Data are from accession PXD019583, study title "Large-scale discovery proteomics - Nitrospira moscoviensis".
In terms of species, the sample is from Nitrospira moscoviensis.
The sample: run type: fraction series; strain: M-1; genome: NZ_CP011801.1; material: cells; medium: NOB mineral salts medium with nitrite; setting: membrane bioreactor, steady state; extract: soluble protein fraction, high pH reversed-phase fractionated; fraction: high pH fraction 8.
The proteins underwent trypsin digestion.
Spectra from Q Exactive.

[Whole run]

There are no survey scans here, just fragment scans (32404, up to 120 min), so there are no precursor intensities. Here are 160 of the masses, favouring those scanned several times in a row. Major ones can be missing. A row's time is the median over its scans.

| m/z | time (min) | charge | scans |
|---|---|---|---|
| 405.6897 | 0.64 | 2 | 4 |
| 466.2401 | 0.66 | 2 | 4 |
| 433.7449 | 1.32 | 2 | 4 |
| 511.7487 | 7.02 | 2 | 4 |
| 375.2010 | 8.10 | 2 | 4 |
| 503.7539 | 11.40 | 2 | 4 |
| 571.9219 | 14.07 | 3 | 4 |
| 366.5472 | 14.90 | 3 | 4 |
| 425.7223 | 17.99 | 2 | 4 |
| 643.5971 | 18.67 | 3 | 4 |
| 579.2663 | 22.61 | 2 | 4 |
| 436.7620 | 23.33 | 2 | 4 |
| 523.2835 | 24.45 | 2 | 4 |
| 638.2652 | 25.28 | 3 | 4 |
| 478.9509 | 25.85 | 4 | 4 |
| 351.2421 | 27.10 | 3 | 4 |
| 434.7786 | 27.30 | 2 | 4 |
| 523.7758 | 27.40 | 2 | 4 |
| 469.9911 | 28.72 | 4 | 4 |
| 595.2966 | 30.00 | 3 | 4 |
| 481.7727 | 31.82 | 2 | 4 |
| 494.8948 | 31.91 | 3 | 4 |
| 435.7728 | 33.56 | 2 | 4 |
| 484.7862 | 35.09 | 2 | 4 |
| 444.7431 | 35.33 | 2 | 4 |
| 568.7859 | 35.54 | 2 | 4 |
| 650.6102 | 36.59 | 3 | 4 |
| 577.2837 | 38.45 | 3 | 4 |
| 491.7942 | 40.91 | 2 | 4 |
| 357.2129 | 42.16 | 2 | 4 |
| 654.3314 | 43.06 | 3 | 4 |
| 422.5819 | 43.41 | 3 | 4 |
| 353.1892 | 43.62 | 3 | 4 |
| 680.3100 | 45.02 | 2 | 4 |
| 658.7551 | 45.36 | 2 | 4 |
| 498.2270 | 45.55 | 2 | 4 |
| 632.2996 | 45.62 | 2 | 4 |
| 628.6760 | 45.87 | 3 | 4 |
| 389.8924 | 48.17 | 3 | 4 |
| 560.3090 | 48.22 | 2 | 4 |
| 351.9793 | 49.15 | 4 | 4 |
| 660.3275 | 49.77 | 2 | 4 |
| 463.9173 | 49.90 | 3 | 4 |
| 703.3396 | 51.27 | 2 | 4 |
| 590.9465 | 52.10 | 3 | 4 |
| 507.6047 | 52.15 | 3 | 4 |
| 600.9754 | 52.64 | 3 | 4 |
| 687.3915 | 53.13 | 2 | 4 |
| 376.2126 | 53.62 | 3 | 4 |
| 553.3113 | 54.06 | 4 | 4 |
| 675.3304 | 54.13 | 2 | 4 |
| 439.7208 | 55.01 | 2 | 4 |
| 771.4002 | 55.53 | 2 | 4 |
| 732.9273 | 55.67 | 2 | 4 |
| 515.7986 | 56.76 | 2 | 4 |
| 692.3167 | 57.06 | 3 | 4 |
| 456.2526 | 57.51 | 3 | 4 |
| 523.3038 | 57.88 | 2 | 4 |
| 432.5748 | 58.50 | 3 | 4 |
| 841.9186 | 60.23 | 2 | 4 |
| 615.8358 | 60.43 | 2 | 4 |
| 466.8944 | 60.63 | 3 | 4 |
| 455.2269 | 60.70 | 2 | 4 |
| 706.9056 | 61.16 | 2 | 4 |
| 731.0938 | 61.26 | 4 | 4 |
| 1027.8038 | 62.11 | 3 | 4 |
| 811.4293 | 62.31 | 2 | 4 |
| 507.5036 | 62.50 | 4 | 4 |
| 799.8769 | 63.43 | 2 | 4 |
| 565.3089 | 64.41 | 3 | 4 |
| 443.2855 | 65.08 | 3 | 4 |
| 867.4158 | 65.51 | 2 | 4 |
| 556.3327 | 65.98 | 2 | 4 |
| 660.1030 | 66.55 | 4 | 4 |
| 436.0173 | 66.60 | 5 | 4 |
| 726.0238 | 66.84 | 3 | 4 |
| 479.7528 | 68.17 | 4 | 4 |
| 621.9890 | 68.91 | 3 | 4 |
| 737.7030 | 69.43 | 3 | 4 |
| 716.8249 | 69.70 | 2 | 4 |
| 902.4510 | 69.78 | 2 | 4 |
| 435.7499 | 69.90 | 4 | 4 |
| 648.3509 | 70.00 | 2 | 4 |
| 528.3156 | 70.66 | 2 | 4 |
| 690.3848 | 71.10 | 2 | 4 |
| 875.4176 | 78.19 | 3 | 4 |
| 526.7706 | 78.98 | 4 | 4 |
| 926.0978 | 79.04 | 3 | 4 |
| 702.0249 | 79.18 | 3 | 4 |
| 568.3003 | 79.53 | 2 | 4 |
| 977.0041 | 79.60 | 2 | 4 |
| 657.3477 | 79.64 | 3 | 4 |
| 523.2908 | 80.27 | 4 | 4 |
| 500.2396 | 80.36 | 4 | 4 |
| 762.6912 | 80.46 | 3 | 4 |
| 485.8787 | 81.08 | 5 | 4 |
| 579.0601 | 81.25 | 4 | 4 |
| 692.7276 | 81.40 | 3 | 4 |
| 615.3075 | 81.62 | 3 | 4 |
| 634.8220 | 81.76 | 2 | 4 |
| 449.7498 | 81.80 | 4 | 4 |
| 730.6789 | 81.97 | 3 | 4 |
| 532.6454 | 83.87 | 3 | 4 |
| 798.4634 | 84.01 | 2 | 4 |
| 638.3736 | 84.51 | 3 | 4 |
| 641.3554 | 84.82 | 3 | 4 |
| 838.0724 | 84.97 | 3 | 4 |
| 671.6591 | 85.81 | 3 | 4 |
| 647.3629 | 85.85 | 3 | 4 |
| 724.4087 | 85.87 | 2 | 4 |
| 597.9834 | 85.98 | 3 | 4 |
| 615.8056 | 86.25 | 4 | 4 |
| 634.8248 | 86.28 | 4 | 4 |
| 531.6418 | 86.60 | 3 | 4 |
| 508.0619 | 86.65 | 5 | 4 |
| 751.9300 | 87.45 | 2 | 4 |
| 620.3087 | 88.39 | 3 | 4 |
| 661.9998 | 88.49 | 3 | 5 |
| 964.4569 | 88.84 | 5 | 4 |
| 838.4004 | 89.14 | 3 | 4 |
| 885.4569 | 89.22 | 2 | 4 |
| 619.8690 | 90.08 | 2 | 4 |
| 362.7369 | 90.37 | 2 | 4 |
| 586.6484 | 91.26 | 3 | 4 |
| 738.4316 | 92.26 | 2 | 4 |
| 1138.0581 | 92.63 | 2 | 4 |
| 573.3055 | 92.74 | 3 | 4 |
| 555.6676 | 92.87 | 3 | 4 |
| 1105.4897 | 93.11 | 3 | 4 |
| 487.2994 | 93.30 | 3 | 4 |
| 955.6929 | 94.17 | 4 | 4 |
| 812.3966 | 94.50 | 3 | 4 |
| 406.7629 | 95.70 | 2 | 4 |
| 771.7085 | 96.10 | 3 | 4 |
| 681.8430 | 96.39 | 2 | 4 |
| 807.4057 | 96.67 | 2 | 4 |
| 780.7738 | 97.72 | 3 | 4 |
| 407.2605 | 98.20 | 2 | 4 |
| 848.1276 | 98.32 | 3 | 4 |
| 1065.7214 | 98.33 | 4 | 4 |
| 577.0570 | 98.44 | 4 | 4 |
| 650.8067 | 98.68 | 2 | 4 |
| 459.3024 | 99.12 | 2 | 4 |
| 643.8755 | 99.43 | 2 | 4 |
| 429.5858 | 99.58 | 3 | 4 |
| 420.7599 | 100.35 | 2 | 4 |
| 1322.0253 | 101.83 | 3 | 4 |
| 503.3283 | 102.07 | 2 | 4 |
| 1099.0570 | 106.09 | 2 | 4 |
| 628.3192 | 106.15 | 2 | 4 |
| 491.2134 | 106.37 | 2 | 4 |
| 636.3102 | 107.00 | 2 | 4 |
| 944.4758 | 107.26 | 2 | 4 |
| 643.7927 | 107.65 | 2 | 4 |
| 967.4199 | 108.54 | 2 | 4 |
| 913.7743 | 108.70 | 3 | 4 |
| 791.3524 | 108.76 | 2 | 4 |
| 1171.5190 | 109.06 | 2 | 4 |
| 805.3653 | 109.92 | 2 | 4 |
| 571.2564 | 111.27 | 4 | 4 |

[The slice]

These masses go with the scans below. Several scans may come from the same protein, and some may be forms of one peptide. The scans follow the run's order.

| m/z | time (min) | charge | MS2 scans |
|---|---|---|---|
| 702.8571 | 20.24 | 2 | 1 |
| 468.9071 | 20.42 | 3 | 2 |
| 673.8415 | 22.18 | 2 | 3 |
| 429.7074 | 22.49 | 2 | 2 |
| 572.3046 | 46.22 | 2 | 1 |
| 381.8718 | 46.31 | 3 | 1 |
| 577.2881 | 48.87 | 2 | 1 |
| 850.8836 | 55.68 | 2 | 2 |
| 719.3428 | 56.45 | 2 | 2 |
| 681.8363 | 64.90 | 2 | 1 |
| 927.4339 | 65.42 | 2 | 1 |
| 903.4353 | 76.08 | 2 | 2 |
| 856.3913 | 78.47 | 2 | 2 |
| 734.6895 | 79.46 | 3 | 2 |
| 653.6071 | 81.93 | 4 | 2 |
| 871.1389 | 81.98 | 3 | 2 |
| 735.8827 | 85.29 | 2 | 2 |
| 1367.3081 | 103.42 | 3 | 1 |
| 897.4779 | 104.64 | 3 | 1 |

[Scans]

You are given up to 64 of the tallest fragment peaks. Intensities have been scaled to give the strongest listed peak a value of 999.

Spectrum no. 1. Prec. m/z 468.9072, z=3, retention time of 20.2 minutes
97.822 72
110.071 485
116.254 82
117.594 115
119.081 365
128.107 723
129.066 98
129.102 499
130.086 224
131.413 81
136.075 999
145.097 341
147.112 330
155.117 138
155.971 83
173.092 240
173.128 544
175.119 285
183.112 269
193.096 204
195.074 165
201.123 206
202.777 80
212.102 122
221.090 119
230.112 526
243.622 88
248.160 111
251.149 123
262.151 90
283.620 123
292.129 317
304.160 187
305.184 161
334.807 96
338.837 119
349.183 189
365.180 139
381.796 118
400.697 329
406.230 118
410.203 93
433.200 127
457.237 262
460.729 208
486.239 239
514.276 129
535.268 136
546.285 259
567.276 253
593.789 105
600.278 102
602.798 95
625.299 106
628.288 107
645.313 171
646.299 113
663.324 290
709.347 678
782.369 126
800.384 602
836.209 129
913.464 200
Plausible peptides:
  VTAGYLHQETGTK	99%
Source protein: Putative Vitamin B12 transporter BtuB (NITMOv2_1830, A0A0K2GBC1)
Fragment matches: y1 (147.112), y2 (248.160), y3 (305.184), y4 (406.230), y5 (535.268), y6 (663.324), y7 (800.384), y7^2 (400.697), y8 (913.464), y8^2 (457.237), y10^2 (567.276), y11^2 (602.798), b2 (201.123), y1-H2O (129.102), y1-NH3 (130.086), y6-H2O (645.313), y6-NH3 (646.299), y7-H2O (782.369), y11-H2O^2 (593.789), b2-H2O (183.112), a2 (173.128), AG internal (129.066), TA-CO internal (145.097), TA internal (173.092), GY-CO internal (193.096), TAG-H2O internal (212.102), GY internal (221.090), TAG internal (230.112), LH internal (251.149), AGY internal (292.129), immonium H (110.071), immonium Y (136.075)

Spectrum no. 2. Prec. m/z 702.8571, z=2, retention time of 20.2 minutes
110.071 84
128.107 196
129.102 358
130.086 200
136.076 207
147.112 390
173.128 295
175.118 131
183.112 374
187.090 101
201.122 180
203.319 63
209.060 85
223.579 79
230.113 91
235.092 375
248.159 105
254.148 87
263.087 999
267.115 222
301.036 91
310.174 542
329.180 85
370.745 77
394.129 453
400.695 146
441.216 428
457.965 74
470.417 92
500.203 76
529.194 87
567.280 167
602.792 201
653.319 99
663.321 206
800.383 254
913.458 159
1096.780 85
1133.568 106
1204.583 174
Same neutral mass as scan 1, in a different charge state and at about the same time. Recurring here: that scan's y1, y2, y6, y7, y7^2, y8, y10^2 and y11^2.
Plausible peptides:
  VTAGYLHQETGTK	99%
Source protein: Putative Vitamin B12 transporter BtuB (NITMOv2_1830, A0A0K2GBC1)
Fragment matches: y1 (147.112), y2 (248.159), y6 (663.321), y7 (800.383), y7^2 (400.695), y8 (913.458), y10^2 (567.280), y11 (1204.583), y11^2 (602.792), y12^2 (653.319), b2 (201.122), b4 (329.180), y1-H2O (129.102), y1-NH3 (130.086), b2-H2O (183.112), b3-H2O (254.148), a2 (173.128), TAG internal (230.113), immonium H (110.071), immonium Y (136.076)

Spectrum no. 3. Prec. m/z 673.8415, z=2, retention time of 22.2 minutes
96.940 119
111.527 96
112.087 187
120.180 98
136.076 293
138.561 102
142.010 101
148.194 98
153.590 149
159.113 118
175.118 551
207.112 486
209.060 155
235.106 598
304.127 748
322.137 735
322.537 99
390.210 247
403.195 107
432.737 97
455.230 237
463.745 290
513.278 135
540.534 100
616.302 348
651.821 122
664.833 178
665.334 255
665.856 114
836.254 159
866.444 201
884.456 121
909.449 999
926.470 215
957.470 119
Plausible peptides:
  AYSVPGRPENTR	99%
Source protein: Putative Vitamin B12 transporter BtuB (NITMOv2_1830, A0A0K2GBC1)
Fragment matches: y1 (175.118), y3 (390.210), y5 (616.302), y8 (926.470), y8^2 (463.745), y9^2 (513.278), b2 (235.106), b3 (322.137), b9 (957.470), y8-NH3 (909.449), y8-NH3^2 (455.230), b3-H2O (304.127), b4-H2O (403.195), a2 (207.112), parent-H2O^2 (664.833), parent-NH3^2 (665.334), immonium R-NH3 (112.087), immonium Y (136.076)

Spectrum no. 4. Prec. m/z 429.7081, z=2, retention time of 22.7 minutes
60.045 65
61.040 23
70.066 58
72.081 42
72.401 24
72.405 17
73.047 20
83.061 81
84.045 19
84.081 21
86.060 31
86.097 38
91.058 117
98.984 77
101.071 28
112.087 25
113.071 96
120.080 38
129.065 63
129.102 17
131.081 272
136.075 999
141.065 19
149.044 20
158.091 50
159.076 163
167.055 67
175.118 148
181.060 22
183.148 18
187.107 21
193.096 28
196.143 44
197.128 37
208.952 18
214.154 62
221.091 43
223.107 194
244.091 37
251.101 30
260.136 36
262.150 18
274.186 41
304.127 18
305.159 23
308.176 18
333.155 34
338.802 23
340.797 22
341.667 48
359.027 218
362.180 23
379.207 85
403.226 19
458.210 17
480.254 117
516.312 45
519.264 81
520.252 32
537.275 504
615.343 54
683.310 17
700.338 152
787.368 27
Plausible peptides:
  ASYGTGFR	99%
Source protein: Putative Vitamin B12 transporter BtuB (NITMOv2_1830, A0A0K2GBC1)
Fragment matches: y1 (175.118), y3 (379.207), y4 (480.254), y5 (537.275), y6 (700.338), y7 (787.368), b2 (159.076), y1-NH3 (158.091), y2-NH3 (305.159), y3-NH3 (362.180), y5-H2O (519.264), y5-NH3 (520.252), y5-H2O^2 (260.136), y6-NH3 (683.310), y6-H2O^2 (341.667), b2-H2O (141.065), b3-H2O (304.127), a2 (131.081), YG-CO internal (193.096), YG internal (221.091), SY-CO internal (223.107), SY internal (251.101), immonium S (60.045), immonium R-NH3 (112.087), immonium F (120.080), immonium Y (136.075)

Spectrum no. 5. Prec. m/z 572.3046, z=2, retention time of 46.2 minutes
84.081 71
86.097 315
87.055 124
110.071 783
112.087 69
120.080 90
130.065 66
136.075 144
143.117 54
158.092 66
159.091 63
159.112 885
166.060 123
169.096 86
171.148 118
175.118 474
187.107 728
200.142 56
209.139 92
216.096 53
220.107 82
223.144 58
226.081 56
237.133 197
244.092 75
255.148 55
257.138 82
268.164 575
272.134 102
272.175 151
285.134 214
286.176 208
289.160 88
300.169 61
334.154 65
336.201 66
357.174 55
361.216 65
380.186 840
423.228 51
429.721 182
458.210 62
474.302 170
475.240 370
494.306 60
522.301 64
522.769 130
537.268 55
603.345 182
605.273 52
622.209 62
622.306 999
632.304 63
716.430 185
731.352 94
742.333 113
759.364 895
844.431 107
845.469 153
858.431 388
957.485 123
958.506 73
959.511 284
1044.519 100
Plausible peptides:
  VSVVHFWNR	99%
Source protein: Putative Vitamin B12 transporter BtuB (NITMOv2_1830, A0A0K2GBC1)
Fragment matches: y1 (175.118), y2 (289.160), y3 (475.240), y4 (622.306), y5 (759.364), y5^2 (380.186), y6 (858.431), y6^2 (429.721), y8^2 (522.769), b2 (187.107), b3 (286.176), b5 (522.301), y1-NH3 (158.092), y2-NH3 (272.134), y3-NH3 (458.210), y5-NH3 (742.333), b2-H2O (169.096), b3-H2O (268.164), a2 (159.112), a5 (494.306), VH-CO internal (209.139), VH internal (237.133), HF-CO internal (257.138), HF internal (285.134), FW internal (334.154), VVH internal (336.201), immonium N (87.055), immonium H (110.071), immonium R-NH3 (112.087), immonium F (120.080), immonium W (159.091)

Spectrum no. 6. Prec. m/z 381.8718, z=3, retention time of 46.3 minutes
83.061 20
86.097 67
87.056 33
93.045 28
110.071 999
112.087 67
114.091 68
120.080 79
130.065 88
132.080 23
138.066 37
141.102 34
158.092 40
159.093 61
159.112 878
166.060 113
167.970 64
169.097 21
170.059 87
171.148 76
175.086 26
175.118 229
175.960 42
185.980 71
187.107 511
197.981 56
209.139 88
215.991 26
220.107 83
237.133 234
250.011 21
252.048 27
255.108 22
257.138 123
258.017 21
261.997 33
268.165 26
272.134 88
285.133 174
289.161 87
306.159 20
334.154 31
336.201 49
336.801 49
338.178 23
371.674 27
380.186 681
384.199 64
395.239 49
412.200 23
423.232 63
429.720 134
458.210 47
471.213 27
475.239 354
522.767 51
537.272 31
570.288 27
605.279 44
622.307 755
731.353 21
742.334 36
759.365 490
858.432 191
Same neutral mass as scan 5, in a different charge state and at about the same time. Shared peaks include scan 5's y2, y3, y4, y5, y5^2, y6, y6^2 and y8^2.
Plausible peptides:
  VSVVHFWNR	99%
Source protein: Putative Vitamin B12 transporter BtuB (NITMOv2_1830, A0A0K2GBC1)
Fragment matches: y1 (175.118), y2 (289.161), y3 (475.239), y4 (622.307), y5 (759.365), y5^2 (380.186), y6 (858.432), y6^2 (429.720), y8^2 (522.767), b2 (187.107), y1-NH3 (158.092), y2-NH3 (272.134), y3-NH3 (458.210), y4-NH3 (605.279), y5-NH3 (742.334), y5-NH3^2 (371.674), b2-H2O (169.097), b3-H2O (268.165), a2 (159.112), VH-CO internal (209.139), VH internal (237.133), HF-CO internal (257.138), HF internal (285.133), FW-CO internal (306.159), FW internal (334.154), VVH internal (336.201), VHF internal (384.199), SVVH internal (423.232), HFW internal (471.213), immonium N (87.056), immonium H (110.071), immonium R-NH3 (112.087), immonium F (120.080), immonium W (159.093)

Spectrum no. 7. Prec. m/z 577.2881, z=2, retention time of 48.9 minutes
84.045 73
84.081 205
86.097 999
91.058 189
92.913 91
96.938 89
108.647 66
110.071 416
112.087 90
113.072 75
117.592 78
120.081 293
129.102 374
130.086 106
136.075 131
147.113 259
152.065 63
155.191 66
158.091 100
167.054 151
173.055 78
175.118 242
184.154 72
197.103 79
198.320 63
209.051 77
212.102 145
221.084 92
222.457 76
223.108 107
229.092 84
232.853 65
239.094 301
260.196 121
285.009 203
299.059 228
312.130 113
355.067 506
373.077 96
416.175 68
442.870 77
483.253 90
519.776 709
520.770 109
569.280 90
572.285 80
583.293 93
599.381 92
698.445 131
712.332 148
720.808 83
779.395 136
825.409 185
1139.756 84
Plausible peptides:
  DGRLEFNFR	99%
Source protein: Putative Vitamin B12 transporter BtuB (NITMOv2_1830, A0A0K2GBC1)
Fragment matches: y1 (175.118), y4 (583.293), y5 (712.332), y6 (825.409), y8^2 (519.776), b2 (173.055), y1-NH3 (158.091), b3-NH3 (312.130), immonium E-H2O (84.045), immonium L/I (86.097), immonium R-NH3 (112.087), immonium F (120.081)

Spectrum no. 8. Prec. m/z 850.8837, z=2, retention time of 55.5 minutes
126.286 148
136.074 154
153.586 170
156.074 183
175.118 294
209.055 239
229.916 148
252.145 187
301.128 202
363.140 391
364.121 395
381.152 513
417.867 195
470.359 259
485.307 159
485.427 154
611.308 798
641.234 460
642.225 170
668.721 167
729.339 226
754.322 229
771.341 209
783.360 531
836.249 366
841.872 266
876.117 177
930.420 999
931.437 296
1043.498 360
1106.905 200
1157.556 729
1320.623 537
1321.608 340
Plausible peptides:
  QDHYNIFGDATTYR	99%
Source protein: Putative Vitamin B12 transporter BtuB (NITMOv2_1830, A0A0K2GBC1)
Fragment matches: y1 (175.118), y5 (611.308), y7 (783.360), y8 (930.420), y9 (1043.498), y10 (1157.556), y11 (1320.623), y12^2 (729.339), b3 (381.152), b6 (771.341), b3-H2O (363.140), b3-NH3 (364.121), b5-NH3 (641.234), b6-NH3 (754.322), parent-H2O^2 (841.872), HY internal (301.128), immonium Y (136.074)

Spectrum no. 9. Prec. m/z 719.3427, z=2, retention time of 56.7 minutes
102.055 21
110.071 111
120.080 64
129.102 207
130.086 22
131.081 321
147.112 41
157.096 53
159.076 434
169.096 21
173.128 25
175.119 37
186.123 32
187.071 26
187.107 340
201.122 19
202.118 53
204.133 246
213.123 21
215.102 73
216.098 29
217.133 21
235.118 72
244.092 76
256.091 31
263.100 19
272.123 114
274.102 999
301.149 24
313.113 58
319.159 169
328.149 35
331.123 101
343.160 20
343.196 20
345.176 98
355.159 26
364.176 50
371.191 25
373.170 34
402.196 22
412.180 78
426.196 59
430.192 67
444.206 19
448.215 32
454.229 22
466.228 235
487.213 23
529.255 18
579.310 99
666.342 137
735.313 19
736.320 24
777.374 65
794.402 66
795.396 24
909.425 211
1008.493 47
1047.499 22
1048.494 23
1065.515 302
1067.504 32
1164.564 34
Plausible peptides:
  SADVGVDQSLFDGK	99%
Source protein: Putative Vitamin B12 transporter BtuB (NITMOv2_1830, A0A0K2GBC1)
Fragment matches: y1 (147.112), y2 (204.133), y3 (319.159), y4 (466.228), y5 (579.310), y6 (666.342), y7 (794.402), y8 (909.425), y9 (1008.493), y10 (1065.515), b2 (159.076), b3 (274.102), b4 (373.170), b5 (430.192), b6 (529.255), y1-H2O (129.102), y1-NH3 (130.086), y2-H2O (186.123), y2-NH3 (187.107), y3-H2O (301.149), y4-H2O (448.215), y7-NH3 (777.374), y10-H2O (1047.499), y10-NH3 (1048.494), b3-H2O (256.091), b4-H2O (355.159), b5-H2O (412.180), a2 (131.081), a4 (345.176), a5 (402.196), VG internal (157.096), SL-CO internal (173.128), AD internal (187.071), SL internal (201.122), DV internal (215.102), QS internal (216.098), DQ internal (244.092), FD internal (263.100), DVG internal (272.123), DQS-H2O internal (313.113), DQS internal (331.123), VDQ internal (343.160), DVGV internal (371.191), DQSL internal (444.206), immonium F (120.080)

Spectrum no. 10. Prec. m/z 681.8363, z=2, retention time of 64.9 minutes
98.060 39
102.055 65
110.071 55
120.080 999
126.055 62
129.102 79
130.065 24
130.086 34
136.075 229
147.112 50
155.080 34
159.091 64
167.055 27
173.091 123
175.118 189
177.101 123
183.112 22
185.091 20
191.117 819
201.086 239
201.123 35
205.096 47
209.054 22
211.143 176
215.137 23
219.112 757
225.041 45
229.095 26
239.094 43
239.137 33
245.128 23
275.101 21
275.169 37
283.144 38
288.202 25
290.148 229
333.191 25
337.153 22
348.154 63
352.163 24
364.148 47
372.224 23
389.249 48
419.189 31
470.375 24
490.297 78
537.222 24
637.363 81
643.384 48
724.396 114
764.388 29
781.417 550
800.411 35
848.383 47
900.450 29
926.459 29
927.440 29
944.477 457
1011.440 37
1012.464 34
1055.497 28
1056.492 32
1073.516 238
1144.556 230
Plausible peptides:
  AFAEYGSFTTLR	99%
Source protein: Putative Vitamin B12 transporter BtuB (NITMOv2_1830, A0A0K2GBC1)
Fragment matches: y1 (175.118), y2 (288.202), y3 (389.249), y4 (490.297), y5 (637.363), y6 (724.396), y7 (781.417), y8 (944.477), y9 (1073.516), y10 (1144.556), b2 (219.112), b3 (290.148), b4 (419.189), y3-NH3 (372.224), y7-NH3 (764.388), y9-NH3 (1056.492), a2 (191.117), AE-CO internal (173.091), AE internal (201.086), TL internal (215.137), FAE internal (348.154), AEY internal (364.148), immonium E (102.055), immonium F (120.080), immonium Y (136.075)

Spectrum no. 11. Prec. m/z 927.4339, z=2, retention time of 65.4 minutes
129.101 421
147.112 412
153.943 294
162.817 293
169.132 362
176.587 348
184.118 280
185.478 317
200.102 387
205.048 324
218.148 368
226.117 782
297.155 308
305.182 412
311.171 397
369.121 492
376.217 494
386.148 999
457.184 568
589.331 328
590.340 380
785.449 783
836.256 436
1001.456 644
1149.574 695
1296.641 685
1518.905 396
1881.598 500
Plausible peptides:
  C[+57.0215]PQATFGFC[+57.0215]PVNVASAK	99%
Source protein: Putative Vitamin B12 transporter BtuB (NITMOv2_1830, A0A0K2GBC1)
Fragment matches: y1 (147.112), y2 (218.148), y3 (305.182), y4 (376.217), y6 (589.331), y8 (785.449), y11 (1149.574), y12 (1296.641), b3 (386.148), b4 (457.184), y1-H2O (129.101), b3-NH3 (369.121), QA internal (200.102), PQ internal (226.117), PQA internal (297.155), PVN internal (311.171)

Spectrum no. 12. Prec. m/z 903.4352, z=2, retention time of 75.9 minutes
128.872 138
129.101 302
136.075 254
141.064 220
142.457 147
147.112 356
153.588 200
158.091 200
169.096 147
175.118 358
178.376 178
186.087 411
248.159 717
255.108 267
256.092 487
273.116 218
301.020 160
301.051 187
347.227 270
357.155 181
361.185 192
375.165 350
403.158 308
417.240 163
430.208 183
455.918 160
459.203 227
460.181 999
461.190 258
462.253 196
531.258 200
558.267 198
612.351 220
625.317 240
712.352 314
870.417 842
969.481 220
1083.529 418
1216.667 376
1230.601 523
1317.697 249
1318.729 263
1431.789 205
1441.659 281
Plausible peptides:
  QGSFGVFNVSASYDVTK	99%
Source protein: Putative Vitamin B12 transporter BtuB (NITMOv2_1830, A0A0K2GBC1)
Fragment matches: y1 (147.112), y2 (248.159), y3 (347.227), y4 (462.253), y5 (625.317), y6 (712.352), y8 (870.417), y9 (969.481), y10 (1083.529), y11 (1230.601), b2 (186.087), b3 (273.116), y1-H2O (129.101), b3-H2O (255.108), b3-NH3 (256.092), b4-NH3 (403.158), b5-NH3 (460.181), b6-H2O (558.267), a2 (158.091), VFN internal (361.185), immonium Y (136.075)

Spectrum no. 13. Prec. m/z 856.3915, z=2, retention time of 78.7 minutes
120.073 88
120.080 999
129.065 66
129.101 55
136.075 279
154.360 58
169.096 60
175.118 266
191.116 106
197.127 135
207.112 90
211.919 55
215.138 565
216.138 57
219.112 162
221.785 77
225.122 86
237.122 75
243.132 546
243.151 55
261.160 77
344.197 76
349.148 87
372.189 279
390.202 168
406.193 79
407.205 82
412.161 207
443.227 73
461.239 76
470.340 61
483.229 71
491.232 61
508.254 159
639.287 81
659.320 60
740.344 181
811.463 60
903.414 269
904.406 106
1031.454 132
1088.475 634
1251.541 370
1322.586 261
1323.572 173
Plausible peptides:
  ELFAYGQYTMTMTR	99%
Source protein: Putative Vitamin B12 transporter BtuB (NITMOv2_1830, A0A0K2GBC1)
Fragment matches: y1 (175.118), y3 (407.205), y4 (508.254), y5 (639.287), y6 (740.344), y7 (903.414), y8 (1031.454), y9 (1088.475), y10 (1251.541), y11 (1322.586), b2 (243.132), b3 (390.202), b4 (461.239), y4-NH3 (491.232), b2-H2O (225.122), b3-H2O (372.189), b4-H2O (443.227), a2 (215.138), FA-CO internal (191.116), FA internal (219.112), LF internal (261.160), YGQ internal (349.148), immonium F (120.080), immonium Y (136.075)

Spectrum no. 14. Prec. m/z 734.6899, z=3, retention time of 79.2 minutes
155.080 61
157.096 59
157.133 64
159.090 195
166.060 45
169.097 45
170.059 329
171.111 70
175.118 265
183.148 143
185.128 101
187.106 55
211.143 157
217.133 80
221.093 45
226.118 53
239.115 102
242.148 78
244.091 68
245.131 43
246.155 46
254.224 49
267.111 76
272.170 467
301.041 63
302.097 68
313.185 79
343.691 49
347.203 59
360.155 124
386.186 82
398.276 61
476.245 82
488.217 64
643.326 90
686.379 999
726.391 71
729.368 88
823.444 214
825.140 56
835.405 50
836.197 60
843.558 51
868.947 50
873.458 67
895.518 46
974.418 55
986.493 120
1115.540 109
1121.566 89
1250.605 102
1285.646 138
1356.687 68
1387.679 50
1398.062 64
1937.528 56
Plausible peptides:
  WPFDQATAGLEYHPIETAR	99%
Source protein: Putative Vitamin B12 transporter BtuB (NITMOv2_1830, A0A0K2GBC1)
Fragment matches: y1 (175.118), y2 (246.155), y3 (347.203), y4 (476.245), y6 (686.379), y6^2 (343.691), y7 (823.444), y8 (986.493), y9 (1115.540), y11 (1285.646), y11^2 (643.326), y12 (1356.687), y13^2 (729.368), b9 (974.418), GL internal (171.111), PI-CO internal (183.148), PI internal (211.143), AGL internal (242.148), DQ internal (244.091), PFD internal (360.155), immonium W (159.090)

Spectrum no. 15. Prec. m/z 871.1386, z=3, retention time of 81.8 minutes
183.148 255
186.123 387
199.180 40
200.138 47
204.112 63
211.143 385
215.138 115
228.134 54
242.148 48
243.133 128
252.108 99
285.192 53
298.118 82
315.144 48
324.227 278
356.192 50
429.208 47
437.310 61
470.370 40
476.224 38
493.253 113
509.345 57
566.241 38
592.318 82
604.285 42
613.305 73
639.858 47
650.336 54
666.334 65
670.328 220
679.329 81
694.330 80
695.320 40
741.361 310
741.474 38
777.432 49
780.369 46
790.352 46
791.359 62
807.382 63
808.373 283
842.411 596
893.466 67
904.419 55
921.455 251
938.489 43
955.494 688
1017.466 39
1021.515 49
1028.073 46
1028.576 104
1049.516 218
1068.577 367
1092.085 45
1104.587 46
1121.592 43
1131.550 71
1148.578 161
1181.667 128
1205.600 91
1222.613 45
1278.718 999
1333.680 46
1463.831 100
Plausible peptides:
  LEWQHNIQVGKPLLLTAGYQFR	99%
Source protein: Putative Vitamin B12 transporter BtuB (NITMOv2_1830, A0A0K2GBC1)
Fragment matches: y4 (613.305), y5 (670.328), y6 (741.361), y7 (842.411), y8 (955.494), y9 (1068.577), y10 (1181.667), y11 (1278.718), y11^2 (639.858), y13 (1463.831), y18^2 (1028.073), b2 (243.133), b3 (429.208), b5 (694.330), b6 (808.373), b7 (921.455), b8 (1049.516), b9 (1148.578), b10 (1205.600), b11 (1333.680), b6-H2O (790.352), b7-NH3 (904.419), b9-NH3 (1131.550), a2 (215.138), a5 (666.334), a6 (780.369), a8 (1021.515), PL-CO internal (183.148), GK internal (186.123), NI-CO internal (200.138), PL internal (211.143), NI internal (228.134), IQ internal (242.148), HN internal (252.108), VGK internal (285.192), WQ internal (315.144), PLL internal (324.227), NIQ internal (356.192), PLLL internal (437.310), WQHN internal (566.241), y18^2 M+1 (1028.576)

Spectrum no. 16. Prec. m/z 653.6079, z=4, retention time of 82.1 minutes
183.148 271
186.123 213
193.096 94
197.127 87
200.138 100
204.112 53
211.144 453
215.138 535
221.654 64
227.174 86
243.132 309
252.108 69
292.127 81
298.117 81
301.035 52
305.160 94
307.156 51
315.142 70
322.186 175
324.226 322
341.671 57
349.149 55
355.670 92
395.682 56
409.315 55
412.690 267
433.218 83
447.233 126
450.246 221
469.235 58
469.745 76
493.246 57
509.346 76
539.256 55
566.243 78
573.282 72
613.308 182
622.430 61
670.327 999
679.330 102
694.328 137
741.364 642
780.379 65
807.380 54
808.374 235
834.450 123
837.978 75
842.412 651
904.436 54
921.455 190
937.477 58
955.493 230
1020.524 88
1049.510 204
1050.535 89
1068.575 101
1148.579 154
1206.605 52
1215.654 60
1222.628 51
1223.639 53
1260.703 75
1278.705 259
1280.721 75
Same neutral mass as scan 15, in a different charge state and at about the same time. The peaks in common include that scan's b9, y4, y5, y6, y7, y8, y9 and y11.
Plausible peptides:
  LEWQHNIQVGKPLLLTAGYQFR	99%
Source protein: Putative Vitamin B12 transporter BtuB (NITMOv2_1830, A0A0K2GBC1)
Fragment matches: y2 (322.186), y3 (450.246), y4 (613.308), y4^2 (307.156), y5 (670.327), y6 (741.364), y7 (842.412), y8 (955.493), y9 (1068.575), y11 (1278.705), b2 (243.132), b5 (694.328), b6 (808.374), b7 (921.455), b8 (1049.510), b9 (1148.579), y2-NH3 (305.160), y3-NH3 (433.218), y8-H2O (937.477), y11-H2O (1260.703), b4-H2O (539.256), b6-H2O^2 (395.682), b7-NH3 (904.436), a2 (215.138), a6 (780.379), PL-CO internal (183.148), GK internal (186.123), PL internal (211.144), LL internal (227.174), HN internal (252.108), YQ internal (292.127), WQ internal (315.142), PLL internal (324.226), GYQ internal (349.149), QHNI internal (493.246), WQHN internal (566.243)

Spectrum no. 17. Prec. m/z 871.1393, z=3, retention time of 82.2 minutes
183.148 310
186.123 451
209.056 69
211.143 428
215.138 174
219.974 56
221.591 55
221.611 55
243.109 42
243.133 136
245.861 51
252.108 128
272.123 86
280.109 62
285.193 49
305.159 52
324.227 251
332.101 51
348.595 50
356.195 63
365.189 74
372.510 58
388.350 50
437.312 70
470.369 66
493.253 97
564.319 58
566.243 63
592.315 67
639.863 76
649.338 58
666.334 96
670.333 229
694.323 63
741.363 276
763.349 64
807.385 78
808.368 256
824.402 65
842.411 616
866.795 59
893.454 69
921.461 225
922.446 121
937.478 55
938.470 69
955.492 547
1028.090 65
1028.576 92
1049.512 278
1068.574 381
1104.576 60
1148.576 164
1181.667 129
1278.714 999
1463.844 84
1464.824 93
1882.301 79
The same precursor as scan 15 and at about the same time. The peaks in common include that scan's y7, y8, y9, y10, y11, y11^2, y13 and y18^2.
Plausible peptides:
  LEWQHNIQVGKPLLLTAGYQFR	99%
Source protein: Putative Vitamin B12 transporter BtuB (NITMOv2_1830, A0A0K2GBC1)
Fragment matches: y5 (670.333), y6 (741.363), y7 (842.411), y8 (955.492), y9 (1068.574), y10 (1181.667), y11 (1278.714), y11^2 (639.863), y13 (1463.844), y18^2 (1028.090), b2 (243.133), b5 (694.323), b6 (808.368), b7 (921.461), b8 (1049.512), b9 (1148.576), y2-NH3 (305.159), y7-H2O (824.402), y8-H2O (937.478), y8-NH3 (938.470), a2 (215.138), a5 (666.334), a7 (893.454), PL-CO internal (183.148), GK internal (186.123), PL internal (211.143), HN internal (252.108), VGK internal (285.193), PLL internal (324.227), HNI internal (365.189), PLLL internal (437.312), QHNI internal (493.253), WQHN internal (566.243)

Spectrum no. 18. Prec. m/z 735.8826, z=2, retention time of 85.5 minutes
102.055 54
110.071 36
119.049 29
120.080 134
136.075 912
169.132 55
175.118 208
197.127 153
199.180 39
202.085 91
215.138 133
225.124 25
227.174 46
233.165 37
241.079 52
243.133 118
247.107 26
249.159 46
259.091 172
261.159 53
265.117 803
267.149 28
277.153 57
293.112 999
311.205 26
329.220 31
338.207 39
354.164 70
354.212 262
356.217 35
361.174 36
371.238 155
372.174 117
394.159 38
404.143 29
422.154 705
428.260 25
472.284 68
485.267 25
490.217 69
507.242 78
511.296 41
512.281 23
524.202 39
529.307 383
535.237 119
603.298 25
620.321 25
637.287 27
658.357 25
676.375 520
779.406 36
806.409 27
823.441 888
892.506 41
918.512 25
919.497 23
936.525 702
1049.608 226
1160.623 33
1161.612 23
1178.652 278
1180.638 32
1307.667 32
Plausible peptides:
  YEEILFFGTPVR	99%
Source protein: Putative Vitamin B12 transporter BtuB (NITMOv2_1830, A0A0K2GBC1)
Fragment matches: y1 (175.118), y3 (371.238), y4 (472.284), y5 (529.307), y6 (676.375), y7 (823.441), y8 (936.525), y9 (1049.608), y10 (1178.652), b2 (293.112), b3 (422.154), b4 (535.237), y3-NH3 (354.212), y5-H2O (511.296), y5-NH3 (512.281), y6-H2O (658.357), y7-NH3 (806.409), y8-H2O (918.512), y8-NH3 (919.497), b3-H2O (404.143), a2 (265.117), a3 (394.159), a4 (507.242), PV-CO internal (169.132), PV internal (197.127), IL-CO internal (199.180), EI-CO internal (215.138), EI-H2O internal (225.124), IL internal (227.174), LF-CO internal (233.165), EE-H2O internal (241.079), EI internal (243.133), EE internal (259.091), LF internal (261.159), EIL-H2O internal (338.207), EEI-H2O internal (354.164), EIL internal (356.217), EEI internal (372.174), immonium E (102.055), immonium F (120.080), immonium Y (136.075)

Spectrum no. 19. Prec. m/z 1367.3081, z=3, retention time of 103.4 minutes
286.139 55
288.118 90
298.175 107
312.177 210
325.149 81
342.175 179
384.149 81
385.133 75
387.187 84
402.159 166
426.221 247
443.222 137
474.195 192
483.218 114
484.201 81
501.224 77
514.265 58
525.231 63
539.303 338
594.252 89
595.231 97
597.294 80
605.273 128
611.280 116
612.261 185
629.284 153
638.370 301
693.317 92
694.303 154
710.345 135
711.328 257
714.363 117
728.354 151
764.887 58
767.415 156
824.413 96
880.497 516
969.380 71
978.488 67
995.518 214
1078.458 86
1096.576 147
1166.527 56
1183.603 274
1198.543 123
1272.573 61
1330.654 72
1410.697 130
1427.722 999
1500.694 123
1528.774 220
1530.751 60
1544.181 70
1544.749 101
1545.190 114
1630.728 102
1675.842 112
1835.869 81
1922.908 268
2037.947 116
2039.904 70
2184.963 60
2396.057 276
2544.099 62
Plausible peptides:
  NLNTGEVITASPLSC[+57.0215]FPNFDSC[+57.0215]FTPFSTDLEVLNHR	99%
Source protein: Putative Vitamin B12 transporter BtuB (NITMOv2_1830, A0A0K2GBC1)
Fragment matches: y2 (312.177), y3 (426.221), y4 (539.303), y5 (638.370), y6 (767.415), y7 (880.497), y8 (995.518), y9 (1096.576), y10 (1183.603), y11 (1330.654), y12 (1427.722), y12^2 (714.363), y13 (1528.774), y13^2 (764.887), y14 (1675.842), y15 (1835.869), y16 (1922.908), y17 (2037.947), y18 (2184.963), y20 (2396.057), y20^2 (1198.543), y25^2 (1500.694), y26^2 (1544.181), b3 (342.175), b4 (443.222), b6 (629.284), b7 (728.354), y8-NH3 (978.488), y12-NH3 (1410.697), b3-NH3 (325.149), b5-NH3 (483.218), b6-H2O (611.280), b6-NH3 (612.261), b7-H2O (710.345), b7-NH3 (711.328), b8-NH3 (824.413), GEV internal (286.139), TGE internal (288.118), SPL internal (298.175), TGEV internal (387.187), NTGE internal (402.159), PNFD internal (474.195), PLSC[+57.0215]F internal (605.273)

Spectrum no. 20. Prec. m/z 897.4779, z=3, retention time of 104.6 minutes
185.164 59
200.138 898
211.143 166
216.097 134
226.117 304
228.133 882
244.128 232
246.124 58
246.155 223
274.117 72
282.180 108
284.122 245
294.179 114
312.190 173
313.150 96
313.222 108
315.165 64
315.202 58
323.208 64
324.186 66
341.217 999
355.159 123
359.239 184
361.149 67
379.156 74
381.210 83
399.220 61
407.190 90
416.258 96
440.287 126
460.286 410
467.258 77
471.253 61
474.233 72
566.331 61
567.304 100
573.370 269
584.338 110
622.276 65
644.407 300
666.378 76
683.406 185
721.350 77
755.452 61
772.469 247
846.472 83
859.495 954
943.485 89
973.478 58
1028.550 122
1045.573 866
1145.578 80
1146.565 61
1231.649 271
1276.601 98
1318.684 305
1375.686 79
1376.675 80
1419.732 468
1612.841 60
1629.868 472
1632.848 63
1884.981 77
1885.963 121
Plausible peptides:
  NLIVSGVYSQPITSWWSQALTLAR	99%
Source protein: Putative Vitamin B12 transporter BtuB (NITMOv2_1830, A0A0K2GBC1)
Fragment matches: y2 (246.155), y3 (359.239), y4 (460.286), y5 (573.370), y6 (644.407), y7 (772.469), y8 (859.495), y9 (1045.573), y10 (1231.649), y11 (1318.684), y12 (1419.732), y14 (1629.868), b2 (228.133), b3 (341.217), b4 (440.287), b6 (584.338), b7 (683.406), b8 (846.472), y9-NH3 (1028.550), y14-NH3 (1612.841), b3-H2O (323.208), b6-H2O (566.331), b7-NH3 (666.378), a2 (200.138), a3 (313.222), PI internal (211.143), SQ internal (216.097), QP internal (226.117), SW-CO internal (246.124), SW internal (274.117), PIT-H2O internal (294.179), PIT internal (312.190), SQP internal (313.150), PITS internal (399.220), SGVY internal (407.190)
Likely co-fragmented peptide: ATAASPADAFLAYLAEHPADLLVMATHQYEGLAR, charge 4, m/z 896.95; its peaks: b3 (244.128), b4 (315.165), y4 (416.258), y8 (973.478), y11 (1276.601)

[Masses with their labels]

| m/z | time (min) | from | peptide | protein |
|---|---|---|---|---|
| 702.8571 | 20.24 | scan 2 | VTAGYLHQETGTK | Putative Vitamin B12 transporter BtuB (A0A0K2GBC1) |
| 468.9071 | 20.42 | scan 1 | VTAGYLHQETGTK | Putative Vitamin B12 transporter BtuB (A0A0K2GBC1) |
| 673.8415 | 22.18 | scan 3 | AYSVPGRPENTR | Putative Vitamin B12 transporter BtuB (A0A0K2GBC1) |
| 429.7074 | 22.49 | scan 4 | ASYGTGFR | Putative Vitamin B12 transporter BtuB (A0A0K2GBC1) |
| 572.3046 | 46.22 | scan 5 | VSVVHFWNR | Putative Vitamin B12 transporter BtuB (A0A0K2GBC1) |
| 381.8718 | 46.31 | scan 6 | VSVVHFWNR | Putative Vitamin B12 transporter BtuB (A0A0K2GBC1) |
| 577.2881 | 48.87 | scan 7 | DGRLEFNFR | Putative Vitamin B12 transporter BtuB (A0A0K2GBC1) |
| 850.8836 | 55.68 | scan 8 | QDHYNIFGDATTYR | Putative Vitamin B12 transporter BtuB (A0A0K2GBC1) |
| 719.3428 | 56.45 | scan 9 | SADVGVDQSLFDGK | Putative Vitamin B12 transporter BtuB (A0A0K2GBC1) |
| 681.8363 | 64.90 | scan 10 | AFAEYGSFTTLR | Putative Vitamin B12 transporter BtuB (A0A0K2GBC1) |
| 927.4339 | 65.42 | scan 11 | C[+57.0215]PQATFGFC[+57.0215]PVNVASAK | Putative Vitamin B12 transporter BtuB (A0A0K2GBC1) |
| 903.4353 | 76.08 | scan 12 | QGSFGVFNVSASYDVTK | Putative Vitamin B12 transporter BtuB (A0A0K2GBC1) |
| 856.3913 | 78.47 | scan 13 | ELFAYGQYTMTMTR | Putative Vitamin B12 transporter BtuB (A0A0K2GBC1) |
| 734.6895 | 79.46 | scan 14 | WPFDQATAGLEYHPIETAR | Putative Vitamin B12 transporter BtuB (A0A0K2GBC1) |
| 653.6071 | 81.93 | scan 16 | LEWQHNIQVGKPLLLTAGYQFR | Putative Vitamin B12 transporter BtuB (A0A0K2GBC1) |
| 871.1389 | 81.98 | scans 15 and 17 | LEWQHNIQVGKPLLLTAGYQFR | Putative Vitamin B12 transporter BtuB (A0A0K2GBC1) |
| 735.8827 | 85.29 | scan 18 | YEEILFFGTPVR | Putative Vitamin B12 transporter BtuB (A0A0K2GBC1) |
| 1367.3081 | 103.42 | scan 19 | NLNTGEVITASPLSC[+57.0215]FPNFDSC[+57.0215]FTPFSTDLEVLNHR | Putative Vitamin B12 transporter BtuB (A0A0K2GBC1) |
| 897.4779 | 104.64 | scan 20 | NLIVSGVYSQPITSWWSQALTLAR | Putative Vitamin B12 transporter BtuB (A0A0K2GBC1) |

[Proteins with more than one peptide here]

- Scans 1, 2, 3, 4, 5, 6, 7, 8, 9, 10, 11, 12, 13, 14, 15, 16, 17, 18, 19 and 20: 16 peptides of Putative Vitamin B12 transporter BtuB (NITMOv2_1830, A0A0K2GBC1). These scans cover residues 177-188, 245-253, 282-305, 320-377, 421-447, 450-457, 481-494, 497-505, 520-536, 551-576, 580-598, 621-637 and 653-664 of its 674 residues.